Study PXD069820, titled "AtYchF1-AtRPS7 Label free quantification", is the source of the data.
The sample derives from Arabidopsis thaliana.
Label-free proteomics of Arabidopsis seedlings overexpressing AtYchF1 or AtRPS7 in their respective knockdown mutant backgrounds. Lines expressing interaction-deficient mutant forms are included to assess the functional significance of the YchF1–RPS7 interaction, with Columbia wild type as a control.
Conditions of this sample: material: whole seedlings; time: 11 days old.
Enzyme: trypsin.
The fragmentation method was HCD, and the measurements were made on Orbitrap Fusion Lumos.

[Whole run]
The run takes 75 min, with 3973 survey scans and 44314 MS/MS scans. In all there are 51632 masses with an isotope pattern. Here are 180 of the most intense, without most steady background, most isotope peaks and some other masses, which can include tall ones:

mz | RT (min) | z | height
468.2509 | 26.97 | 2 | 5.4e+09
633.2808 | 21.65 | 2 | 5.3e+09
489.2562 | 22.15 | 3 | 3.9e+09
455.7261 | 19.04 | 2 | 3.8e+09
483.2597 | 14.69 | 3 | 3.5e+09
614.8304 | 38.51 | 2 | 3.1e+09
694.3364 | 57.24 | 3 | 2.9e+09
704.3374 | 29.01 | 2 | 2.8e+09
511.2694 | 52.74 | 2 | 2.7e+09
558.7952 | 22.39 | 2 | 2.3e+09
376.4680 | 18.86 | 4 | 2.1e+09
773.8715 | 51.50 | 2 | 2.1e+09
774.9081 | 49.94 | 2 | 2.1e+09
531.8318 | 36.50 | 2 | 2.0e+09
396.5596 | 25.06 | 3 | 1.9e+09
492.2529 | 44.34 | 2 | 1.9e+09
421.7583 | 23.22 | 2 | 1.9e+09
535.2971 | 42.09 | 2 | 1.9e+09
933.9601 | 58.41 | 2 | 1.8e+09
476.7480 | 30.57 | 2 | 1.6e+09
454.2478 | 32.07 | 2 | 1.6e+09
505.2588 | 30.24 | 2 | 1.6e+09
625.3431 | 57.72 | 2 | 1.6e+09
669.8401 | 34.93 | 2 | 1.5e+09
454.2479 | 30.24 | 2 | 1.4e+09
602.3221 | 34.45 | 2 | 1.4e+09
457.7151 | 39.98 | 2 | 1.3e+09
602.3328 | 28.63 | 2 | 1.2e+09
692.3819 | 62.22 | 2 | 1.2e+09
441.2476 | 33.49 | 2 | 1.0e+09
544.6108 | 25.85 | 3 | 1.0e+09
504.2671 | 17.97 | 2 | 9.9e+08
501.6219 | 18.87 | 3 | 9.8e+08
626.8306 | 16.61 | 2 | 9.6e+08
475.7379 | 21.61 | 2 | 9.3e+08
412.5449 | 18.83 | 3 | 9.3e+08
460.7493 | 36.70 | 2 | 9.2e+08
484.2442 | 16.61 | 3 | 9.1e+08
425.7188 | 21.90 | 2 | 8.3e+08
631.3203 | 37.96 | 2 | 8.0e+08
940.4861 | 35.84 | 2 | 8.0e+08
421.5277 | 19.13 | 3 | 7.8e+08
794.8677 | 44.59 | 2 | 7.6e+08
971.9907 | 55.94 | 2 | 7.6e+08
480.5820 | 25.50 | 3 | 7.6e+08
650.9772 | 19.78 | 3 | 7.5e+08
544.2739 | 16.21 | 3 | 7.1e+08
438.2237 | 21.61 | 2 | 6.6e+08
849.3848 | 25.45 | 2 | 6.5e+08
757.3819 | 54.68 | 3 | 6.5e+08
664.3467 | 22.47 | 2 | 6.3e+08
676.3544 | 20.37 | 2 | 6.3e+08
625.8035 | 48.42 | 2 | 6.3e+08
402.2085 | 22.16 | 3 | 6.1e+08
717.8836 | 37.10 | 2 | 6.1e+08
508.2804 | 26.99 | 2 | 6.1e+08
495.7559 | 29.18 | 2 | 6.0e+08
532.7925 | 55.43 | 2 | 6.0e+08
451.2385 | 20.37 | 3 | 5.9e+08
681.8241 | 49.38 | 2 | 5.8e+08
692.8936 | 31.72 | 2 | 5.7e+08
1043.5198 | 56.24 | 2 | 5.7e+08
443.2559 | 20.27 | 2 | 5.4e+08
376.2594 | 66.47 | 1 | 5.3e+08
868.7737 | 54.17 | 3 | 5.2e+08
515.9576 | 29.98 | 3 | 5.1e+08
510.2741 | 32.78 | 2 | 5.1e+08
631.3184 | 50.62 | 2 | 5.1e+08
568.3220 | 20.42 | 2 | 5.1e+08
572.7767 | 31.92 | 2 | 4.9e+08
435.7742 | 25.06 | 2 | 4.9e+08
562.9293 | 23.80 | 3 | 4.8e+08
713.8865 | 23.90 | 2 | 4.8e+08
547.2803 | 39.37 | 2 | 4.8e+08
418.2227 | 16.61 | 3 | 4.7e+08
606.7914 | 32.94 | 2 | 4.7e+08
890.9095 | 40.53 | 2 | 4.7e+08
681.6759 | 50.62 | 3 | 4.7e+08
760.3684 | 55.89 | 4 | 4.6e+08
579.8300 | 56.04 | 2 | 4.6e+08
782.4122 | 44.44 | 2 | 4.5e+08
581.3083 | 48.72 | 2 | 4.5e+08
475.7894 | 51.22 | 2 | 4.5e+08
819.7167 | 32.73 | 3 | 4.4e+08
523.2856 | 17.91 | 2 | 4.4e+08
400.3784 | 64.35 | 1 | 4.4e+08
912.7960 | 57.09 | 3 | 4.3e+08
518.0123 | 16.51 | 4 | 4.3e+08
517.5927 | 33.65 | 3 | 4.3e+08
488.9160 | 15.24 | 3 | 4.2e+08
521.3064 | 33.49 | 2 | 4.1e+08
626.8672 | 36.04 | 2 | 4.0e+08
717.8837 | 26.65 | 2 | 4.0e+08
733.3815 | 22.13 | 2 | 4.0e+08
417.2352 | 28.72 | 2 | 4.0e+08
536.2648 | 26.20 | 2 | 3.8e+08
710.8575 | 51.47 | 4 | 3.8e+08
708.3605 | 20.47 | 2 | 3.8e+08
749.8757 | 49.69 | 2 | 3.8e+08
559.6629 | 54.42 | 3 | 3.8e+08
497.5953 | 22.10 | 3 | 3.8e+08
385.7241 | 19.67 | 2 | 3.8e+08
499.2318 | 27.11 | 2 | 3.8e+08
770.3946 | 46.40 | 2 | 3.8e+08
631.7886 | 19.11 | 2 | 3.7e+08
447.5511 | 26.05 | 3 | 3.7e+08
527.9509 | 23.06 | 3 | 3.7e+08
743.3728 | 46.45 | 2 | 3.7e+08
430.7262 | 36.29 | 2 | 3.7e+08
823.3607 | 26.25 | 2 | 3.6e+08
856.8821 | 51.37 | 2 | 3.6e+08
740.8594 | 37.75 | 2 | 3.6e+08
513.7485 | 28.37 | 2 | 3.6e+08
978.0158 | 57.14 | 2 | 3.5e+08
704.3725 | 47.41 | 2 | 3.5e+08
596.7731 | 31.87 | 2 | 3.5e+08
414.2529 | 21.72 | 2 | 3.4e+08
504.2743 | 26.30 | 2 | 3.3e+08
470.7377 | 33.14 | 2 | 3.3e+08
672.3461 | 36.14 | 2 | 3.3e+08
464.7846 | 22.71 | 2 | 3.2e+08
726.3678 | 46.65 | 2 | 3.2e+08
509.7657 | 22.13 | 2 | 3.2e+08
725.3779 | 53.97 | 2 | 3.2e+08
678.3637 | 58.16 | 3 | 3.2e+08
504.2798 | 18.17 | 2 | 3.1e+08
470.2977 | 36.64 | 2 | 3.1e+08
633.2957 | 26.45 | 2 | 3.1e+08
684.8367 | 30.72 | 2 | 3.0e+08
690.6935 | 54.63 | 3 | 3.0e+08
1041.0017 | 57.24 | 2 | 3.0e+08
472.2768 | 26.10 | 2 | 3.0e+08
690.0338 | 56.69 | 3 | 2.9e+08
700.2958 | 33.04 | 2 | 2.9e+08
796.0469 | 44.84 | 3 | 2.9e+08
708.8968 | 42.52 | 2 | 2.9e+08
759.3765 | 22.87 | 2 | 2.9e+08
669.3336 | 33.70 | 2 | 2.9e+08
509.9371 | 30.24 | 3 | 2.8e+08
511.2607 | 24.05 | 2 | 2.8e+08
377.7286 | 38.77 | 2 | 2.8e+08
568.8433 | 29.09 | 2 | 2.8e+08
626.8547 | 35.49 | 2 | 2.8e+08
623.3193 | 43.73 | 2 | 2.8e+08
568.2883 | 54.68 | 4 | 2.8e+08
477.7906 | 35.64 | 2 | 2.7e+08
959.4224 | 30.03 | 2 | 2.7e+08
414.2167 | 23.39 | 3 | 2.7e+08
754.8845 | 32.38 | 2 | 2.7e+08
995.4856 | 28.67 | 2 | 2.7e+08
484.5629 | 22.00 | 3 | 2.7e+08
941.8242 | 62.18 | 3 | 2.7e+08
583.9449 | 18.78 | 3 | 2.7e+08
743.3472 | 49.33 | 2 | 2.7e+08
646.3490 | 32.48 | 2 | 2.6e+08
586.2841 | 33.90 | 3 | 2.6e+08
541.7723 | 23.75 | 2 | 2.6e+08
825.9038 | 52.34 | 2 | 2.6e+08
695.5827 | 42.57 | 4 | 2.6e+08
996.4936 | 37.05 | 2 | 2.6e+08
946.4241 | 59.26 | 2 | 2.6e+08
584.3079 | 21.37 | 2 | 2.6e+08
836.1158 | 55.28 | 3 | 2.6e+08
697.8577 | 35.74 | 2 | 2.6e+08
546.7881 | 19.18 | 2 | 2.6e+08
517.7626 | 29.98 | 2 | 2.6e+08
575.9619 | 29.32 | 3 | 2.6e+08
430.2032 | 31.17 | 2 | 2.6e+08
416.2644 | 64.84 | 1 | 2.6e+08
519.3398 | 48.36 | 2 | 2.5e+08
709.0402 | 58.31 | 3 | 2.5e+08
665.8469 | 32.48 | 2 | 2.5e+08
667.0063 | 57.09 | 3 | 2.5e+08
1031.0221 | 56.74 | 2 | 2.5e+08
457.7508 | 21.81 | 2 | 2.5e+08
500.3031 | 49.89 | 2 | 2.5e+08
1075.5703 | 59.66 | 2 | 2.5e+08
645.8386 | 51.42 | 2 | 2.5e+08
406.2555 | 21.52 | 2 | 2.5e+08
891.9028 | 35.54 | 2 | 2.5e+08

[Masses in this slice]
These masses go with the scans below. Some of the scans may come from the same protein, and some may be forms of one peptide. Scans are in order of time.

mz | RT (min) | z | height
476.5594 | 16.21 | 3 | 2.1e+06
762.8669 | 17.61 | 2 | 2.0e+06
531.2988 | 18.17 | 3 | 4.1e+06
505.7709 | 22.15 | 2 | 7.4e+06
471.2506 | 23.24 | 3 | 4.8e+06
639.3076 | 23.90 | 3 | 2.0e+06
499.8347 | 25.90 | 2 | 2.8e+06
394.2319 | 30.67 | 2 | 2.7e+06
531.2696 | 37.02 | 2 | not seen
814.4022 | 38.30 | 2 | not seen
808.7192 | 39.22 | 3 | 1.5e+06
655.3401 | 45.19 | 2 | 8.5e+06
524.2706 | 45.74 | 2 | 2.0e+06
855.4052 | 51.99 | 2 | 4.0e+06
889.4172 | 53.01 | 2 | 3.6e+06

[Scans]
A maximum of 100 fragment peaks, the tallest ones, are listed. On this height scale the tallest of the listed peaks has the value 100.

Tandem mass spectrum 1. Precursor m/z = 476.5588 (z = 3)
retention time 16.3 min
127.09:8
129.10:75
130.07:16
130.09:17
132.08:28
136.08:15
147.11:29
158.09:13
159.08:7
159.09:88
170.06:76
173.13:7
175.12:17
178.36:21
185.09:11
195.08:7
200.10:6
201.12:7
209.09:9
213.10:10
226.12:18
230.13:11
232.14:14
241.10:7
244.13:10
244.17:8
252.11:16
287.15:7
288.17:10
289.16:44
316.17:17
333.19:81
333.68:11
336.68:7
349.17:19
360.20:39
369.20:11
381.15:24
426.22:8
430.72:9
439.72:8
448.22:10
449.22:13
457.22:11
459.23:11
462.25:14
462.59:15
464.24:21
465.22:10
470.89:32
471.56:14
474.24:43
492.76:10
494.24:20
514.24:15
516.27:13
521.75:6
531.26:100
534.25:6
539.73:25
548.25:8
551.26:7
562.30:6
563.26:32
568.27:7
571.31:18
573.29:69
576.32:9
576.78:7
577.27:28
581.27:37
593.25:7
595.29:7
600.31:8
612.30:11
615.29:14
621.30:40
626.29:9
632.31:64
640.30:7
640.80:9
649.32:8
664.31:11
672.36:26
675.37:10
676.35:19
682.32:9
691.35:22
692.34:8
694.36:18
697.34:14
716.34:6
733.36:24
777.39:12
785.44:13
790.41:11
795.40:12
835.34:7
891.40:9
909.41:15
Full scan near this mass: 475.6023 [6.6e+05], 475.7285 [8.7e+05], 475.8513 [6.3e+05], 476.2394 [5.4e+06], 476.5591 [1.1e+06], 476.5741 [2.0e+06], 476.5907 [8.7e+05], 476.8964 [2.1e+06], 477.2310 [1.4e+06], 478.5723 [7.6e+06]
Shortlist:
1. WAQDHVDKDWK (90%)
Labelled peaks:
147.11 y1 +K
333.19 y2 +W
448.22 y3 +D
576.32 y4 +K
691.35 y5 +D
790.41 y6 +V
464.24 y7²⁺ +H
521.75 y8²⁺ +D
621.30 y10²⁺ +AQ
548.25 b9²⁺
129.10 y1-H2O
130.09 y1-NH3
316.17 y2-NH3
576.78 y9-H2O²⁺
577.27 y9-NH3²⁺
612.30 y10-H2O²⁺
835.34 b7-NH3
539.73 b9-NH3²⁺
230.13 a2
470.89 prec-NH3³⁺
159.09 imm(W)
Probably co-isolated: GGHELSLTTGNAGGR (3+), giving y1 175.12, y2 232.14, b3 252.11, y3 289.16, y4 360.20, b4 381.15, y5 474.24, b5 494.24, y6 531.26, b6 581.27, y7 632.31, b7 694.36, y8 733.36, b8 795.40

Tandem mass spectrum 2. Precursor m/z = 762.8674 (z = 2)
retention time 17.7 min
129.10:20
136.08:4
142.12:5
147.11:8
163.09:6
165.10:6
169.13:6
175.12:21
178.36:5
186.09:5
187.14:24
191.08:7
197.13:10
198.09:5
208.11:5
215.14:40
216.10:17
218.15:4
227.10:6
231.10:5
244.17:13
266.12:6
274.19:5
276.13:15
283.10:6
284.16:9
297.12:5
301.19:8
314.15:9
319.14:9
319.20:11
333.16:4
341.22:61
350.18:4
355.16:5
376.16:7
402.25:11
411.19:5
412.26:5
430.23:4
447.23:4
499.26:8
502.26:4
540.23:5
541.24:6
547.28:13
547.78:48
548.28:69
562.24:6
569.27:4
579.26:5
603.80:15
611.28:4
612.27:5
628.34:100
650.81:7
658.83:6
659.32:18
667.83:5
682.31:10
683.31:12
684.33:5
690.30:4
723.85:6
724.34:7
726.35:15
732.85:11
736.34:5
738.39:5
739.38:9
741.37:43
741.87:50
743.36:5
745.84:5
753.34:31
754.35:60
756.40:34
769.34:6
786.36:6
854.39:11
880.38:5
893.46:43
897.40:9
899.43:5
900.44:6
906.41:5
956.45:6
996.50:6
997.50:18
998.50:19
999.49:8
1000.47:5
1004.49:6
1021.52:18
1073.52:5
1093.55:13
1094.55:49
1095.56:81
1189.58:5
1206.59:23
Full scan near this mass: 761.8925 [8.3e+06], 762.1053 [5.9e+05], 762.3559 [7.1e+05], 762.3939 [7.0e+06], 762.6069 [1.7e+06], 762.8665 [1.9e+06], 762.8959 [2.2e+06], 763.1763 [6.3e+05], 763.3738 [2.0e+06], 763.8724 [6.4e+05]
Shortlist:
1. [+43.0058]-FQGQQHQPEQVR (85%)
Labelled peaks:
175.12 y1 +R
274.19 y2 +V
402.25 y3 +Q
628.34 y5 +PE
756.40 y6 +Q
893.46 y7 +H
447.23 y7²⁺
1021.52 y8 +Q
1206.59 y10 +GQ
603.80 y10²⁺
667.83 y11²⁺ +Q
191.08 b1 +[+43.0058]-F
319.14 b2 +Q
376.16 b3 +G
769.34 b6 +QQH
897.40 b7 +Q
738.39 y6-H2O
739.38 y6-NH3
1004.49 y8-NH3
502.26 y8-H2O²⁺
1189.58 y10-NH3
658.83 y11-H2O²⁺
659.32 y11-NH3²⁺
163.09 a1
754.35 prec-NH3²⁺
314.15 internal QGQ
355.16 internal QPE

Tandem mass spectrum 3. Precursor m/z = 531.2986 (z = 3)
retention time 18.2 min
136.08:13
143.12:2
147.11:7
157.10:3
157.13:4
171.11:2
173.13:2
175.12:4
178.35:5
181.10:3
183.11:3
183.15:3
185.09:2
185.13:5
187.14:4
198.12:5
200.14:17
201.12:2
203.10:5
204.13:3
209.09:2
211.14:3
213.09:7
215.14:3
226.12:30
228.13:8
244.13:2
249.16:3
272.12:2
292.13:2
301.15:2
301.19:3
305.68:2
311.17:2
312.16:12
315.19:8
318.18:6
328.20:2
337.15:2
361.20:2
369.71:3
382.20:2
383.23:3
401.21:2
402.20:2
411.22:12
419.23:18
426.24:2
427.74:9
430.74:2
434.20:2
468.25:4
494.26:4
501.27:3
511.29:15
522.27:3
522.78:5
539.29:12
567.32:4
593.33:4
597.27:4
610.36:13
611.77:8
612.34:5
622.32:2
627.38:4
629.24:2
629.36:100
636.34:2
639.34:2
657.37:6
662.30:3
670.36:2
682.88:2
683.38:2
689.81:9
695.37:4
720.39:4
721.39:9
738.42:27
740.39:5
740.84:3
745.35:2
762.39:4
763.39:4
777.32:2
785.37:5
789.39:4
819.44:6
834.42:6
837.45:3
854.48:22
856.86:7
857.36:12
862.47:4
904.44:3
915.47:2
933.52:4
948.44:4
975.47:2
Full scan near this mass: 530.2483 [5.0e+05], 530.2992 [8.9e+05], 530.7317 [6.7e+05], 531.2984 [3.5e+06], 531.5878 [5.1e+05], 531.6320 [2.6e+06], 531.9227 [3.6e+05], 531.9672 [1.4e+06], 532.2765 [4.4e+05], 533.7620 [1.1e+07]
Shortlist:
1. AKPDVVQPQPLTNGK (99%)
Labelled peaks:
147.11 y1 +K
204.13 y2 +G
318.18 y3 +N
419.23 y4 +T
629.36 y6 +PL
315.19 y6²⁺
854.48 y8 +PQ
427.74 y8²⁺
200.14 b2 +AK
511.29 b5 +PDV
610.36 b6 +V
305.68 b6²⁺
738.42 b7 +Q
369.71 b7²⁺
301.15 y3-NH3
401.21 y4-H2O
402.20 y4-NH3
612.34 y6-NH3
740.39 y7-NH3
837.45 y8-NH3
639.34 y12-H2O²⁺
183.11 b2-NH3
494.26 b5-NH3
593.33 b6-NH3
721.39 b7-NH3
361.20 b7-NH3²⁺
183.15 internal PL-CO
185.09 internal PD-CO
187.14 internal LT-CO
198.12 internal QP-CO
211.14 internal PL
213.09 internal PD
215.14 internal LT
226.12 internal QP
228.13 internal VQ
312.16 internal PDV
411.22 internal PDVV
426.24 internal PLTN
539.29 internal PDVVQ
636.34 internal PDVVQP

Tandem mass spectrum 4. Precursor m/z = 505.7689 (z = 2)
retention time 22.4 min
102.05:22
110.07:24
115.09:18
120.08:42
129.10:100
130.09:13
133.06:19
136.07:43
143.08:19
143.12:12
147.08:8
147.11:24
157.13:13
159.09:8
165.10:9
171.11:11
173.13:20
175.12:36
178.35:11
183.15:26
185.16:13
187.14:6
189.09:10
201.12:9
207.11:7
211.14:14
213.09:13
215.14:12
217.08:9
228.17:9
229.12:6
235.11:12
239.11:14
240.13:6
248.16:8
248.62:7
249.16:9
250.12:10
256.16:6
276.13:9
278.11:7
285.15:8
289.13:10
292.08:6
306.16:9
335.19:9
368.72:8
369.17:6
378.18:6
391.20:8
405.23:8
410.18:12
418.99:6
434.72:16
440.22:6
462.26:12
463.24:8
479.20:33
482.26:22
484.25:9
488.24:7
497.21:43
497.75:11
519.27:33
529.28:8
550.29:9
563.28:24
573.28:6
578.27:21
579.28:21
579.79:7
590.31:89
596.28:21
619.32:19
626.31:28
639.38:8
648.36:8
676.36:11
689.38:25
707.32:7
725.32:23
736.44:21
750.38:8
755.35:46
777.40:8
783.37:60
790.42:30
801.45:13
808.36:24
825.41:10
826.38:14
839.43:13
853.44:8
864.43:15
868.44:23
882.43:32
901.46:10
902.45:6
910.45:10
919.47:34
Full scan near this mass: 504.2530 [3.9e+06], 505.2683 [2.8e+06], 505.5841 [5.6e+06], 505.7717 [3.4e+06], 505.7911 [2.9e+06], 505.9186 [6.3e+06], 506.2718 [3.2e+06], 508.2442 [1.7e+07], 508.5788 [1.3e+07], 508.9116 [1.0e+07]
Shortlist:
1. KVWDFSTK (99%)
Labelled peaks:
147.11 y1 +K
248.16 y2 +T
335.19 y3 +S
482.26 y4 +F
783.37 y6 +WD
882.43 y7 +V
228.17 b2 +KV
529.28 b4 +WD
864.43 b7 +FST
129.10 y1-H2O
130.09 y1-NH3
579.28 y5-H2O
211.14 b2-NH3
120.08 imm(F)
159.09 imm(W)
Probably co-isolated: HTGNSVETVANVMR (3+), giving y1 175.12, b2 239.11, y2 306.16, y3 405.23, b4 410.18, b5 497.21, y4 519.27, y5 590.31, b6 596.28, y6 689.38, b7 725.32, y7 790.42, y8 919.47

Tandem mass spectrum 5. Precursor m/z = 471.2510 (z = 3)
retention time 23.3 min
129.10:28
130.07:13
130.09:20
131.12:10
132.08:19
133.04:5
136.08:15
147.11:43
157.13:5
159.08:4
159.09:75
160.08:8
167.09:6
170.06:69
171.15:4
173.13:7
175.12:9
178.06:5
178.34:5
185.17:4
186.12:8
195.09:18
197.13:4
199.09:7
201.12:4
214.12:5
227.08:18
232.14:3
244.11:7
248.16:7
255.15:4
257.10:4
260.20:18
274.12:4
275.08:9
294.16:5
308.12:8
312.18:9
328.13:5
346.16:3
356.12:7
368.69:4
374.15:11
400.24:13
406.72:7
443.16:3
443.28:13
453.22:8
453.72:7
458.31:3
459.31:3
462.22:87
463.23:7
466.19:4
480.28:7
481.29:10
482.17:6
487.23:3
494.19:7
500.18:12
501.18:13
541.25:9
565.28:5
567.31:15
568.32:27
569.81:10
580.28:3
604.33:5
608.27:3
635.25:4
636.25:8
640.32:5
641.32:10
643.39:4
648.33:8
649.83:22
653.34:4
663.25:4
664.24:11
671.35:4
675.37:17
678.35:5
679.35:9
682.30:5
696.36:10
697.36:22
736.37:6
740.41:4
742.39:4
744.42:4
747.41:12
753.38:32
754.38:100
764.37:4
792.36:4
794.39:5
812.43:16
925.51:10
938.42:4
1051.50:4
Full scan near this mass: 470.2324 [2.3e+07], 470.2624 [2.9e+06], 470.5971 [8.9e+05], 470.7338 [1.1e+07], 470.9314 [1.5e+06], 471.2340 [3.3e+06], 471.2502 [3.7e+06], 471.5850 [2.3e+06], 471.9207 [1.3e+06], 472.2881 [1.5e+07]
Shortlist:
1. LC[+57.0215]NVLHANELTK (99%)
Labelled peaks:
147.11 y1 +K
248.16 y2 +T
604.33 y5 +NEL
675.37 y6 +A
812.43 y7 +H
406.72 y7²⁺
925.51 y8 +L
569.81 y10²⁺ +NV
649.83 y11²⁺ +C[+57.0215]
274.12 b2 +LC[+57.0215]
487.23 b4 +NV
1051.50 b9
129.10 y1-H2O
130.09 y1-NH3
294.16 y5-NH3²⁺
641.32 y11-NH3²⁺
453.22 b8-NH3²⁺
133.04 imm(C(cam))
Probably co-isolated: WGESGYIK (2+), giving b2 244.11, y2 260.20, y4 480.28, y5 567.31, y6 696.36, y7 753.38

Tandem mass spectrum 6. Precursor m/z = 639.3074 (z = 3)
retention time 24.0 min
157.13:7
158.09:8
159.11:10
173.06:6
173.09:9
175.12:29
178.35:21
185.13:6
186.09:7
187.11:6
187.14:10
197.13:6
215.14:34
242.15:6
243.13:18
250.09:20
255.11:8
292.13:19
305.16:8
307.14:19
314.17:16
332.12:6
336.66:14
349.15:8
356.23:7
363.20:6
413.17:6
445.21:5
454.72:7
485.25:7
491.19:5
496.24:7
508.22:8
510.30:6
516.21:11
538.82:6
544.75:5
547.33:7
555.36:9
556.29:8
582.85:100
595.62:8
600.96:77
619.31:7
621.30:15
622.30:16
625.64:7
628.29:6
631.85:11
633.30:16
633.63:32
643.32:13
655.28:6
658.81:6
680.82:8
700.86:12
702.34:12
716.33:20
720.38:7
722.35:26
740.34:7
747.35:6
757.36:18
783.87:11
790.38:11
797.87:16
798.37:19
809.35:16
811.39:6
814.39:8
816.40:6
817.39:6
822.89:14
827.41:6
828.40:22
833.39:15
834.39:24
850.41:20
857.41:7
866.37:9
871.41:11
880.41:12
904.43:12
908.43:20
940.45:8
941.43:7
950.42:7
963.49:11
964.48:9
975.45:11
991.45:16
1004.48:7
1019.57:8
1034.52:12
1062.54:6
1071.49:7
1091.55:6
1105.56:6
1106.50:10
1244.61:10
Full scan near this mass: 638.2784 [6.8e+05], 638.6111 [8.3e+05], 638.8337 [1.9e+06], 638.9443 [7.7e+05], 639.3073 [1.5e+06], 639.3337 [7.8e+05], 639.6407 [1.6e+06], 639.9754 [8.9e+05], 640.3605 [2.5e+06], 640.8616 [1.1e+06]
Shortlist:
1. DREDRPGVYANSAYFR (99%)
Labelled peaks:
175.12 y1 +R
485.25 y3 +YF
556.29 y4 +A
643.32 y5 +S
757.36 y6 +N
828.40 y7 +A
991.45 y8 +Y
496.24 y8²⁺
1244.61 y11 +PGV
700.86 y12²⁺ +R
822.89 y14²⁺ +ED
600.96 y15³⁺ +R
516.21 b4
336.66 b5²⁺ +R
680.82 b12²⁺
716.33 b13²⁺ +A
797.87 b14²⁺ +Y
871.41 b15²⁺ +F
158.09 y1-NH3
305.16 y2-NH3
740.34 y6-NH3
814.39 y14-NH3²⁺
255.11 b2-NH3
655.28 b5-NH3
809.35 b7-NH3
908.43 b8-NH3
454.72 b8-NH3²⁺
1071.49 b9-NH3
628.29 b11-H2O²⁺
633.30 prec-H2O³⁺
633.63 prec-NH3³⁺
349.15 internal YAN
798.37 b14²⁺ 13C
Probably co-isolated: ELALQTSQVC[+57.0215]K (2+), giving b2 243.13, y2 307.14, b3 314.17, y6 722.35, y7 850.41, y8 963.49, y9 1034.52

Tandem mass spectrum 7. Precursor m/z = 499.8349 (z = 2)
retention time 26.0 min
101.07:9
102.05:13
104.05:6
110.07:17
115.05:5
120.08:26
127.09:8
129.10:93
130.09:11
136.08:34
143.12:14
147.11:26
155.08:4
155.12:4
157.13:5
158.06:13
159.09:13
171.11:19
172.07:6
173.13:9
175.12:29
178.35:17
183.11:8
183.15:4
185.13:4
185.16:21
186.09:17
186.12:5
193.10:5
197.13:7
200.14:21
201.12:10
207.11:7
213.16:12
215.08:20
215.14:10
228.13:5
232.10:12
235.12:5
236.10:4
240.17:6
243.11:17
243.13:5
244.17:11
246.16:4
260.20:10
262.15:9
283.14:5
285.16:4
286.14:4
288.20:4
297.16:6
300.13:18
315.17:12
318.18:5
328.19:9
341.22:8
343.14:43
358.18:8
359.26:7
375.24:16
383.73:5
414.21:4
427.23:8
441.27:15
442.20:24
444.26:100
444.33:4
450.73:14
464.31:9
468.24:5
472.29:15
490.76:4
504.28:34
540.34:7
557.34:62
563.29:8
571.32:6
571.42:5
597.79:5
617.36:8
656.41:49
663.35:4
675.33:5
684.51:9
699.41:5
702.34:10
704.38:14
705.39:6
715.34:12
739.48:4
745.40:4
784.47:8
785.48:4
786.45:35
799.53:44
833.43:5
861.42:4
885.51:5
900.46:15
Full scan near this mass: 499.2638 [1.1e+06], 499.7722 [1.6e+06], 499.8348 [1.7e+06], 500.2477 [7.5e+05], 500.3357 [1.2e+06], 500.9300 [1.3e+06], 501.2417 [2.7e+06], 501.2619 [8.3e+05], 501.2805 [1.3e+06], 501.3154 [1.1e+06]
Shortlist:
1. AKDIVIVLK (90%)
Labelled peaks:
147.11 y1 +K
260.20 y2 +L
359.26 y3 +V
571.42 y5 +VI
684.51 y6 +I
799.53 y7 +D
464.31 y8²⁺ +K
200.14 b2 +AK
315.17 b3 +D
739.48 b7
129.10 y1-H2O
130.09 y1-NH3
183.11 b2-NH3
297.16 b3-H2O
Probably co-isolated: IVSNIPISR (2+), giving y1 175.12, b2 213.16, y2 262.15, y3 375.24, y4 472.29, y7 786.45, y8 885.51

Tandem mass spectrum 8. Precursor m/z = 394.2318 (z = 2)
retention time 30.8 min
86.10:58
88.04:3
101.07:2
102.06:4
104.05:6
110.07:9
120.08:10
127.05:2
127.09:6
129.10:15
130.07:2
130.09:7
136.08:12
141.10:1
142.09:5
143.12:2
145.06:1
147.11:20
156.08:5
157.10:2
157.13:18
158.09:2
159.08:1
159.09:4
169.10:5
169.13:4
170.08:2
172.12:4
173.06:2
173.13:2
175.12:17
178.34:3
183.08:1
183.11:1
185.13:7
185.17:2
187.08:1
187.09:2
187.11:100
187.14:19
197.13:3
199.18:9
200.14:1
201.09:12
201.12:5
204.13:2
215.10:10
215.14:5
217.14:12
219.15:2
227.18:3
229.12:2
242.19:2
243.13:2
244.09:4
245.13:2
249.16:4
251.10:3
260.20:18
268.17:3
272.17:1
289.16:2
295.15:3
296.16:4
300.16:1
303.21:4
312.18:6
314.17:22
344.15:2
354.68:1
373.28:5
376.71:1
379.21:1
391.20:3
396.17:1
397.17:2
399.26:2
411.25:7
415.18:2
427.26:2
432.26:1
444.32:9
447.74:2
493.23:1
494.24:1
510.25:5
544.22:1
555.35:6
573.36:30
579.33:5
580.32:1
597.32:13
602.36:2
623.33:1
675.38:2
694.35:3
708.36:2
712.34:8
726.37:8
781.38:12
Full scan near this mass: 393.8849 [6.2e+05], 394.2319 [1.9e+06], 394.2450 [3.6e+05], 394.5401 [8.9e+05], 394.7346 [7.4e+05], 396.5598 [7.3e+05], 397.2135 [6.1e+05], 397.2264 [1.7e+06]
Shortlist:
1. DVEALIK (95%)
Labelled peaks:
147.11 y1 +K
260.20 y2 +I
373.28 y3 +L
444.32 y4 +A
573.36 y5 +E
215.10 b2 +DV
344.15 b3 +E
415.18 b4 +A
129.10 y1-H2O
130.09 y1-NH3
242.19 y2-H2O
555.35 y5-H2O
397.17 b4-H2O
88.04 a1
187.11 a2
157.13 internal AL-CO
183.08 internal EA-H2O
185.13 internal AL
199.18 internal LI-CO
201.09 internal EA
201.12 internal VE-CO
227.18 internal LI
229.12 internal VE
296.16 internal EAL-H2O
300.16 internal VEA
314.17 internal EAL
427.26 internal EALI
86.10 imm(L/I)
102.06 imm(E)

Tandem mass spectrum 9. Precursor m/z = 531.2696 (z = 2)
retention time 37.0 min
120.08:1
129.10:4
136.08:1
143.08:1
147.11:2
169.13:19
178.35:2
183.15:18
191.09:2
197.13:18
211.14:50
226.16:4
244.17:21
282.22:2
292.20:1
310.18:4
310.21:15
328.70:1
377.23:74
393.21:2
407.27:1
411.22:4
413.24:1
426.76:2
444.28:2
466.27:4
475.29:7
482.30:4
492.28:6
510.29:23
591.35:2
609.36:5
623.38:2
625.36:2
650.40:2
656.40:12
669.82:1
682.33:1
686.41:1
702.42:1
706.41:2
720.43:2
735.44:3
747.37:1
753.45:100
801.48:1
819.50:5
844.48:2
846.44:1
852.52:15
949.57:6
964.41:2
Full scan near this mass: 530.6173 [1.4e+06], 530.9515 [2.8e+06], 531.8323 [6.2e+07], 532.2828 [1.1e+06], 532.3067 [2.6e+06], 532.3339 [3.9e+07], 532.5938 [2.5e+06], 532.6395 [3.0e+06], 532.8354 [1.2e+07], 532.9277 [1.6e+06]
Shortlist:
1. GC[+57.0215]TGLESLPK (80%)
Labelled peaks:
147.11 y1 +K
244.17 y2 +P
444.28 y4 +SL
686.41 y6 +LE
844.48 y8 +TG
129.10 y1-H2O
226.16 y2-H2O

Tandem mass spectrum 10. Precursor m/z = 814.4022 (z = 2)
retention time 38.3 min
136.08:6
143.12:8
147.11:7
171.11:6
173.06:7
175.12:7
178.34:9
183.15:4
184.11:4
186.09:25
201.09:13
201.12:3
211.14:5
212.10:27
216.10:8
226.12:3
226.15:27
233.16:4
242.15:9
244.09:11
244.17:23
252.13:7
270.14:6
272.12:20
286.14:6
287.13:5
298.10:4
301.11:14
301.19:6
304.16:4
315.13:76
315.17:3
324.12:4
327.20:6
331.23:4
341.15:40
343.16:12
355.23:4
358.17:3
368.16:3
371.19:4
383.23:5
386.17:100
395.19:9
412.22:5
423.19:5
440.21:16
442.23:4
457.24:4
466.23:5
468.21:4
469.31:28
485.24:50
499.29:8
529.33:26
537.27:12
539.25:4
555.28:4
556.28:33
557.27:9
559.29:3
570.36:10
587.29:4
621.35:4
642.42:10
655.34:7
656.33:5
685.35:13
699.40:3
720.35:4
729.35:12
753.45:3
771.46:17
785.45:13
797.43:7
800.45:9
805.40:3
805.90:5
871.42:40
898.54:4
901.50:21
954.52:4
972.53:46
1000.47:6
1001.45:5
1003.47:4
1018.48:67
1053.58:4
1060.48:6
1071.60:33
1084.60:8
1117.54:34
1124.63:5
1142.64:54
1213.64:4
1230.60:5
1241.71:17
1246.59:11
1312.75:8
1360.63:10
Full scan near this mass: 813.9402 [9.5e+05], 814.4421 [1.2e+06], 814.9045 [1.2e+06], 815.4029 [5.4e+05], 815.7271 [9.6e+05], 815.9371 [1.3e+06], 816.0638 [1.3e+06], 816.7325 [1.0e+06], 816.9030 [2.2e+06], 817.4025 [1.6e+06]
Shortlist:
1. GLPNEVFGEEGPTGPK (99%)
Labelled peaks:
147.11 y1 +K
244.17 y2 +P
301.19 y3 +G
499.29 y5 +PT
685.35 y7 +EG
871.42 y9 +GE
1018.48 y10 +F
559.29 y11²⁺ +V
1246.59 y12 +E
1360.63 y13 +N
729.35 y14²⁺ +P
171.11 b2 +GL
226.15 y2-H2O
1000.47 y10-H2O
1001.45 y10-NH3
720.35 y14-H2O²⁺
143.12 a2
304.16 internal VFG
341.15 internal PNE
343.16 internal NEV
440.21 internal PNEV

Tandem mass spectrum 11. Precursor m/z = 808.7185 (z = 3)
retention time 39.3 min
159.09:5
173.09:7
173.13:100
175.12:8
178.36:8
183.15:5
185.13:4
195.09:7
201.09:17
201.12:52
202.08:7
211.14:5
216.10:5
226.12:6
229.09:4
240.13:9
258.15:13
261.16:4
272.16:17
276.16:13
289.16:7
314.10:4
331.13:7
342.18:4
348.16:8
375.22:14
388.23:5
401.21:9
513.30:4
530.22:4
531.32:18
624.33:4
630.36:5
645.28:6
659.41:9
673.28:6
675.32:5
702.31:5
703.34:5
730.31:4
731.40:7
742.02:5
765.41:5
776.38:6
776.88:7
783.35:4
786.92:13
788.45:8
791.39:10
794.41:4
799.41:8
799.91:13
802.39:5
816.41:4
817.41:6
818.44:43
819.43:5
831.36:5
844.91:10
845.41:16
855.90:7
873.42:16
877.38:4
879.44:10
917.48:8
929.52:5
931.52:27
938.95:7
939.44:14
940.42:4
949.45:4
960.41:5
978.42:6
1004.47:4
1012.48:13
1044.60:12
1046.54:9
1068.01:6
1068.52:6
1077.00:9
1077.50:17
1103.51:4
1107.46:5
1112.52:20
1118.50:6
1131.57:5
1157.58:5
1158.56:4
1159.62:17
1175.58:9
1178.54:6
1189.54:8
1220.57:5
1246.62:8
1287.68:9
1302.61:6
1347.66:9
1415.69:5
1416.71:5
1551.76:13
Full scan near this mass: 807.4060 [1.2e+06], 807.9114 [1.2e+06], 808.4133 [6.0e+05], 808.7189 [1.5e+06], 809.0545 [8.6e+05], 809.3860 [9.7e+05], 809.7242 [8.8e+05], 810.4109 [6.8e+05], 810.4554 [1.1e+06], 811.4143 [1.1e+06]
Shortlist:
1. SLAEFMGHGFTAEEEEKGVVEK (99%)
Labelled peaks:
276.16 y2 +EK
375.22 y3 +V
531.32 y5 +GV
659.41 y6 +K
788.45 y7 +E
917.48 y8 +E
1046.54 y9 +E
1175.58 y10 +E
1246.62 y11 +A
1347.66 y12 +T
1551.76 y14 +GF
776.38 y14²⁺
844.91 y15²⁺ +H
873.42 y16²⁺ +G
938.95 y17²⁺ +M
1012.48 y18²⁺ +F
1077.00 y19²⁺ +E
1112.52 y20²⁺ +A
742.02 y20³⁺
201.12 b2 +SL
272.16 b3 +A
401.21 b4 +E
1077.50 b10
1178.54 b11 +T
258.15 y2-H2O
513.30 y5-H2O
1157.58 y10-H2O
1158.56 y10-NH3
1068.01 y19-H2O²⁺
1103.51 y20-H2O²⁺
173.13 a2
173.09 internal TA
185.13 internal LA
195.09 internal GH
201.09 internal AE
348.16 internal AEF
776.88 y14²⁺ 13C
845.41 y15²⁺ 13C
939.44 y17²⁺ 13C

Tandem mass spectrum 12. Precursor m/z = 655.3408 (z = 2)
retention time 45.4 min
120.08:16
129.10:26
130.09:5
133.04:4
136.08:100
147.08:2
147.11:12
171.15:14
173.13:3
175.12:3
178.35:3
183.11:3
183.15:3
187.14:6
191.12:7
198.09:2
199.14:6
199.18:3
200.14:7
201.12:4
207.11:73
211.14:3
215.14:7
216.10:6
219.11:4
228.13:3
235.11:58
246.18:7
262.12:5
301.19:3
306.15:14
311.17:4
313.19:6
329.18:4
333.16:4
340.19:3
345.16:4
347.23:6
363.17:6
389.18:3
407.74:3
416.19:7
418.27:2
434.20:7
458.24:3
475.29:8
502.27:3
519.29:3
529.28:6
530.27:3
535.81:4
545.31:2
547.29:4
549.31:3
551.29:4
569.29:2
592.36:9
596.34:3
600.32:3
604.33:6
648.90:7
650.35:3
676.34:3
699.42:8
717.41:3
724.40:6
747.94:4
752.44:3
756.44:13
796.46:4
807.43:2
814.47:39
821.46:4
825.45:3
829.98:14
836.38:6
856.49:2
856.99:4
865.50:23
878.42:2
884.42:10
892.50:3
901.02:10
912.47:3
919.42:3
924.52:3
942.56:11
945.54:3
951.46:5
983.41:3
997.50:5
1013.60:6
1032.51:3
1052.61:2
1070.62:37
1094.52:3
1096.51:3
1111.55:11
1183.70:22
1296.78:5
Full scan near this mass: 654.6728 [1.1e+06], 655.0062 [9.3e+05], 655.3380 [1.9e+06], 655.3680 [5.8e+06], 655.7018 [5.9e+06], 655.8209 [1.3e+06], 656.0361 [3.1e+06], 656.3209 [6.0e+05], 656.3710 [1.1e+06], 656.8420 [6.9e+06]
Shortlist:
1. VVNLC[+57.0215]SFETLK (60%)
Labelled peaks:
147.11 y1 +K
884.42 y7
997.50 y8 +L
1111.55 y9 +N
199.14 b2 +VV
313.19 b3 +N
129.10 y1-H2O
130.09 y1-NH3
434.20 y7-NH3²⁺
1094.52 y9-NH3
171.15 a2
120.08 imm(F)
133.04 imm(C(cam))

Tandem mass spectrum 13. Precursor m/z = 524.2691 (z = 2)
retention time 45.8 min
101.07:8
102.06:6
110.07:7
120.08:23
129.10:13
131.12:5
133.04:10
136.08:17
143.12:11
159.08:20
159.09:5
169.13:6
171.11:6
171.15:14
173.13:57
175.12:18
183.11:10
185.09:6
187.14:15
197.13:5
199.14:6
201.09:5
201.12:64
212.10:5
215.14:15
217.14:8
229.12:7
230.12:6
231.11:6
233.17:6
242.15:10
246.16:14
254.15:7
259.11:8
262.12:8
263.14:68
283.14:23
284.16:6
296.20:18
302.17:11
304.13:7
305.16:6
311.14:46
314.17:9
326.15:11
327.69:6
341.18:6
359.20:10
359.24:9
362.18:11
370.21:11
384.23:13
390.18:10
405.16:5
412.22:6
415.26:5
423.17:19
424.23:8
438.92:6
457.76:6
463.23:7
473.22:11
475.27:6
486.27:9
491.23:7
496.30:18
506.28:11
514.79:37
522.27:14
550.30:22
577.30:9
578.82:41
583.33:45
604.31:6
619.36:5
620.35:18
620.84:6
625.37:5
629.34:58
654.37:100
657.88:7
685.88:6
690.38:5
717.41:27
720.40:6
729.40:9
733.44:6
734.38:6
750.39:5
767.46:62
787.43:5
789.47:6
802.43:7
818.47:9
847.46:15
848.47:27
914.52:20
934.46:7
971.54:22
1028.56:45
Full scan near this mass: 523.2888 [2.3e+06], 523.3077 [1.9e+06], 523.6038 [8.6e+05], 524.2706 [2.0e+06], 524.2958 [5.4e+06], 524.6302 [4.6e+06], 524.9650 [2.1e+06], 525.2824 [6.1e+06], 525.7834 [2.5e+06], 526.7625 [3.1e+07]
Shortlist:
1. IQQVGVC[+57.0215]PF (60%)
Labelled peaks:
263.14 y2 +PF
423.17 y3 +C[+57.0215]
242.15 b2 +IQ
370.21 b3 +Q
625.37 b6 +VGV
405.16 y3-H2O
101.07 imm(Q)
120.08 imm(F)
133.04 imm(C(cam))

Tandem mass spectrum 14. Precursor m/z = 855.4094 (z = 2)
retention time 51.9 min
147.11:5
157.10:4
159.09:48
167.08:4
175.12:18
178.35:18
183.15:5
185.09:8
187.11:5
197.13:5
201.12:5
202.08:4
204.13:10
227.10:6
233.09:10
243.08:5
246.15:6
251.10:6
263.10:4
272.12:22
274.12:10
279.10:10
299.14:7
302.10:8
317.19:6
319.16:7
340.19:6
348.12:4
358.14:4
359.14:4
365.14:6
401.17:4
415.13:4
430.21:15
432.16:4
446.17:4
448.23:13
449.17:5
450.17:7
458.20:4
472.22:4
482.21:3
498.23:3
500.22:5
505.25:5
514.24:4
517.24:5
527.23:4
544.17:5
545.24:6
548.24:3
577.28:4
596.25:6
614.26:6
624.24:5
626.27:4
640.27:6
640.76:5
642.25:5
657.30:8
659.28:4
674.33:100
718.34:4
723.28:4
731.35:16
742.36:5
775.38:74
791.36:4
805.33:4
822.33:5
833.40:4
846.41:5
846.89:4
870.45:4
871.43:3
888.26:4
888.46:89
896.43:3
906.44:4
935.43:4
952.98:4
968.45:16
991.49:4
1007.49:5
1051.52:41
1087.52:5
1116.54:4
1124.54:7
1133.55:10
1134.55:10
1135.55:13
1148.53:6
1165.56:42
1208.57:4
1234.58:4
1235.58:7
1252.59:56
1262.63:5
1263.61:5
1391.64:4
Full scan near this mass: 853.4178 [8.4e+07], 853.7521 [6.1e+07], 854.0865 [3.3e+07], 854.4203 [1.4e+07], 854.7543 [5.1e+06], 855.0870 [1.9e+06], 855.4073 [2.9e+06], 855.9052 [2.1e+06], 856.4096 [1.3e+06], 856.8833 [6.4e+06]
Shortlist:
1. VGDWSNYLTPEMAAR (90%)
Labelled peaks:
175.12 y1 +R
246.15 y2 +A
317.19 y3 +A
448.23 y4 +M
577.28 y5 +E
674.33 y6 +P
775.38 y7 +T
888.46 y8 +L
1051.52 y9 +Y
1165.56 y10 +N
1252.59 y11 +S
157.10 b2 +VG
272.12 b3 +D
458.20 b4 +W
545.24 b5 +S
659.28 b6 +N
822.33 b7 +Y
935.43 b8 +L
657.30 y6-NH3
870.45 y8-H2O
871.43 y8-NH3
1148.53 y10-NH3
1234.58 y11-H2O
1235.58 y11-NH3
527.23 b5-H2O
642.25 b6-NH3
430.21 a4
846.89 prec-NH3²⁺
202.08 internal SN
227.10 internal PE
274.12 internal WS
358.14 internal PEM
359.14 internal GDW
365.14 internal SNY
446.17 internal GDWS
159.09 imm(W)

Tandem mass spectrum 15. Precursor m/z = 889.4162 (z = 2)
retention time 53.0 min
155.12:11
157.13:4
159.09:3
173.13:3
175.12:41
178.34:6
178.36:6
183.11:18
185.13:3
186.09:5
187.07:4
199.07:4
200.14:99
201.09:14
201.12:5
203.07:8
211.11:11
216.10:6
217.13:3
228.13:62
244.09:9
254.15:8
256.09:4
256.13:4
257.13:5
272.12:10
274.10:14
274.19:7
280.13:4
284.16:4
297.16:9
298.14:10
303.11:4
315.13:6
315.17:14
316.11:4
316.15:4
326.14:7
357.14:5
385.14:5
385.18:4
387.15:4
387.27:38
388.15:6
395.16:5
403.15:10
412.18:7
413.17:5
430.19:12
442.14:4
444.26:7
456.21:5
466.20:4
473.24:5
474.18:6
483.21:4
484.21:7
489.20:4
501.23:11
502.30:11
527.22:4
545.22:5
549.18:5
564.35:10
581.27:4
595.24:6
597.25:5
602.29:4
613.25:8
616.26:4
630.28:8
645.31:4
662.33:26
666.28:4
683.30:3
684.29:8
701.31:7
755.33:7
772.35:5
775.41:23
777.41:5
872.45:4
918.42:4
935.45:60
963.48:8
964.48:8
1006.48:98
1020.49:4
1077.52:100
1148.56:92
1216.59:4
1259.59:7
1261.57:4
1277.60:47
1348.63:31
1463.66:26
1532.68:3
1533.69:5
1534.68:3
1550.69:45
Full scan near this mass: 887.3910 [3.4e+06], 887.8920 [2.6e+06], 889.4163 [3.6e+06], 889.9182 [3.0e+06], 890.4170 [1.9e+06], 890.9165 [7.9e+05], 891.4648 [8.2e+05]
Shortlist:
1. NLSDAEAAAC[+57.0215]LC[+57.0215]DLVR (99%)
Labelled peaks:
175.12 y1 +R
274.19 y2 +V
387.27 y3 +L
502.30 y4 +D
662.33 y5 +C[+57.0215]
775.41 y6 +L
935.45 y7 +C[+57.0215]
1006.48 y8 +A
1077.52 y9 +A
1148.56 y10 +A
1277.60 y11 +E
1348.63 y12 +A
1463.66 y13 +D
1550.69 y14 +S
228.13 b2 +NL
315.17 b3 +S
430.19 b4 +D
501.23 b5 +A
630.28 b6 +E
701.31 b7 +A
772.35 b8 +A
918.42 y7-NH3
1259.59 y11-H2O
1532.68 y14-H2O
211.11 b2-NH3
297.16 b3-H2O
298.14 b3-NH3
412.18 b4-H2O
413.17 b4-NH3
484.21 b5-NH3
613.25 b6-NH3
683.30 b7-H2O
684.29 b7-NH3
755.33 b8-NH3
200.14 a2
473.24 a5
173.13 internal LS-CO
183.11 internal LS-H2O
187.07 internal DA
201.09 internal AE
201.12 internal LS
203.07 internal SD
256.09 internal SDA-H2O
272.12 internal AEA
274.10 internal SDA
303.11 internal AAC[+57.0215]
316.11 internal DAE
316.15 internal LSD
387.15 internal DAEA
403.15 internal SDAE
549.18 internal C[+57.0215]LC[+57.0215]D
1533.69 y14-H2O 13C

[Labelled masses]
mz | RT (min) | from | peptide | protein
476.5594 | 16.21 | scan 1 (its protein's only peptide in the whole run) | WAQDHVDKDWK | PRIN2 (rests on one peptide)
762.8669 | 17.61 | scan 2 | [+43.0058]-FQGQQHQPEQVR | AT2S4
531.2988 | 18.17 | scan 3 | AKPDVVQPQPLTNGK | T1N15.25 (Q9LP61)
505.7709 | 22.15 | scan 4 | KVWDFSTK | TIC32
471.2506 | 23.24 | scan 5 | LC[+57.0215]NVLHANELTK | TIC32
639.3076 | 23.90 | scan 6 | DREDRPGVYANSAYFR | SOT18
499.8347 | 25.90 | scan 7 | AKDIVIVLK | T1N15.25 (Q9LP61)
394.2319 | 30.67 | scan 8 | DVEALIK | At2g39960
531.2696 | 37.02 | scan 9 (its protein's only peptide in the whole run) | GC[+57.0215]TGLESLPK (uncertain) | At4g19530, if the peptide is right (rests on one peptide)
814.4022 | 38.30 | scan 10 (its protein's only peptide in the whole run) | GLPNEVFGEEGPTGPK | Vacuolar protein sorting-associated protein 62 (A0A654F1S3) (rests on one peptide)
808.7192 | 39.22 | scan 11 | SLAEFMGHGFTAEEEEKGVVEK | SOT18
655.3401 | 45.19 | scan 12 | VVNLC[+57.0215]SFETLK (uncertain) | SOT18, if the peptide is right
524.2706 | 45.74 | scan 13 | IQQVGVC[+57.0215]PF (uncertain) | AT2S4, if the peptide is right
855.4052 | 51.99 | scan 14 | VGDWSNYLTPEMAAR | SOT18
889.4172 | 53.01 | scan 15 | NLSDAEAAAC[+57.0215]LC[+57.0215]DLVR | Hydrophobic seed protein domain-containing protein (A0A5S9XUT2)

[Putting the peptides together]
- Scans 3 and 7: 2 peptides of T1N15.25 (Q9LP61). These scans cover residues 310-324 and 522-530 of its 594 residues.
- Scans 4 and 5: 2 peptides of Short-chain dehydrogenase TIC 32, chloroplastic (TIC32, A2RVM0). These scans cover residues 203-214 and 304-311 of its 322 residues.
- Scans 6, 11 and 14: 3 peptides of Cytosolic sulfotransferase 18 (SOT18, Q9C9C9). These scans cover residues 256-277, 298-313 and 317-331 of its 350 residues. Scan 12 may belong here too.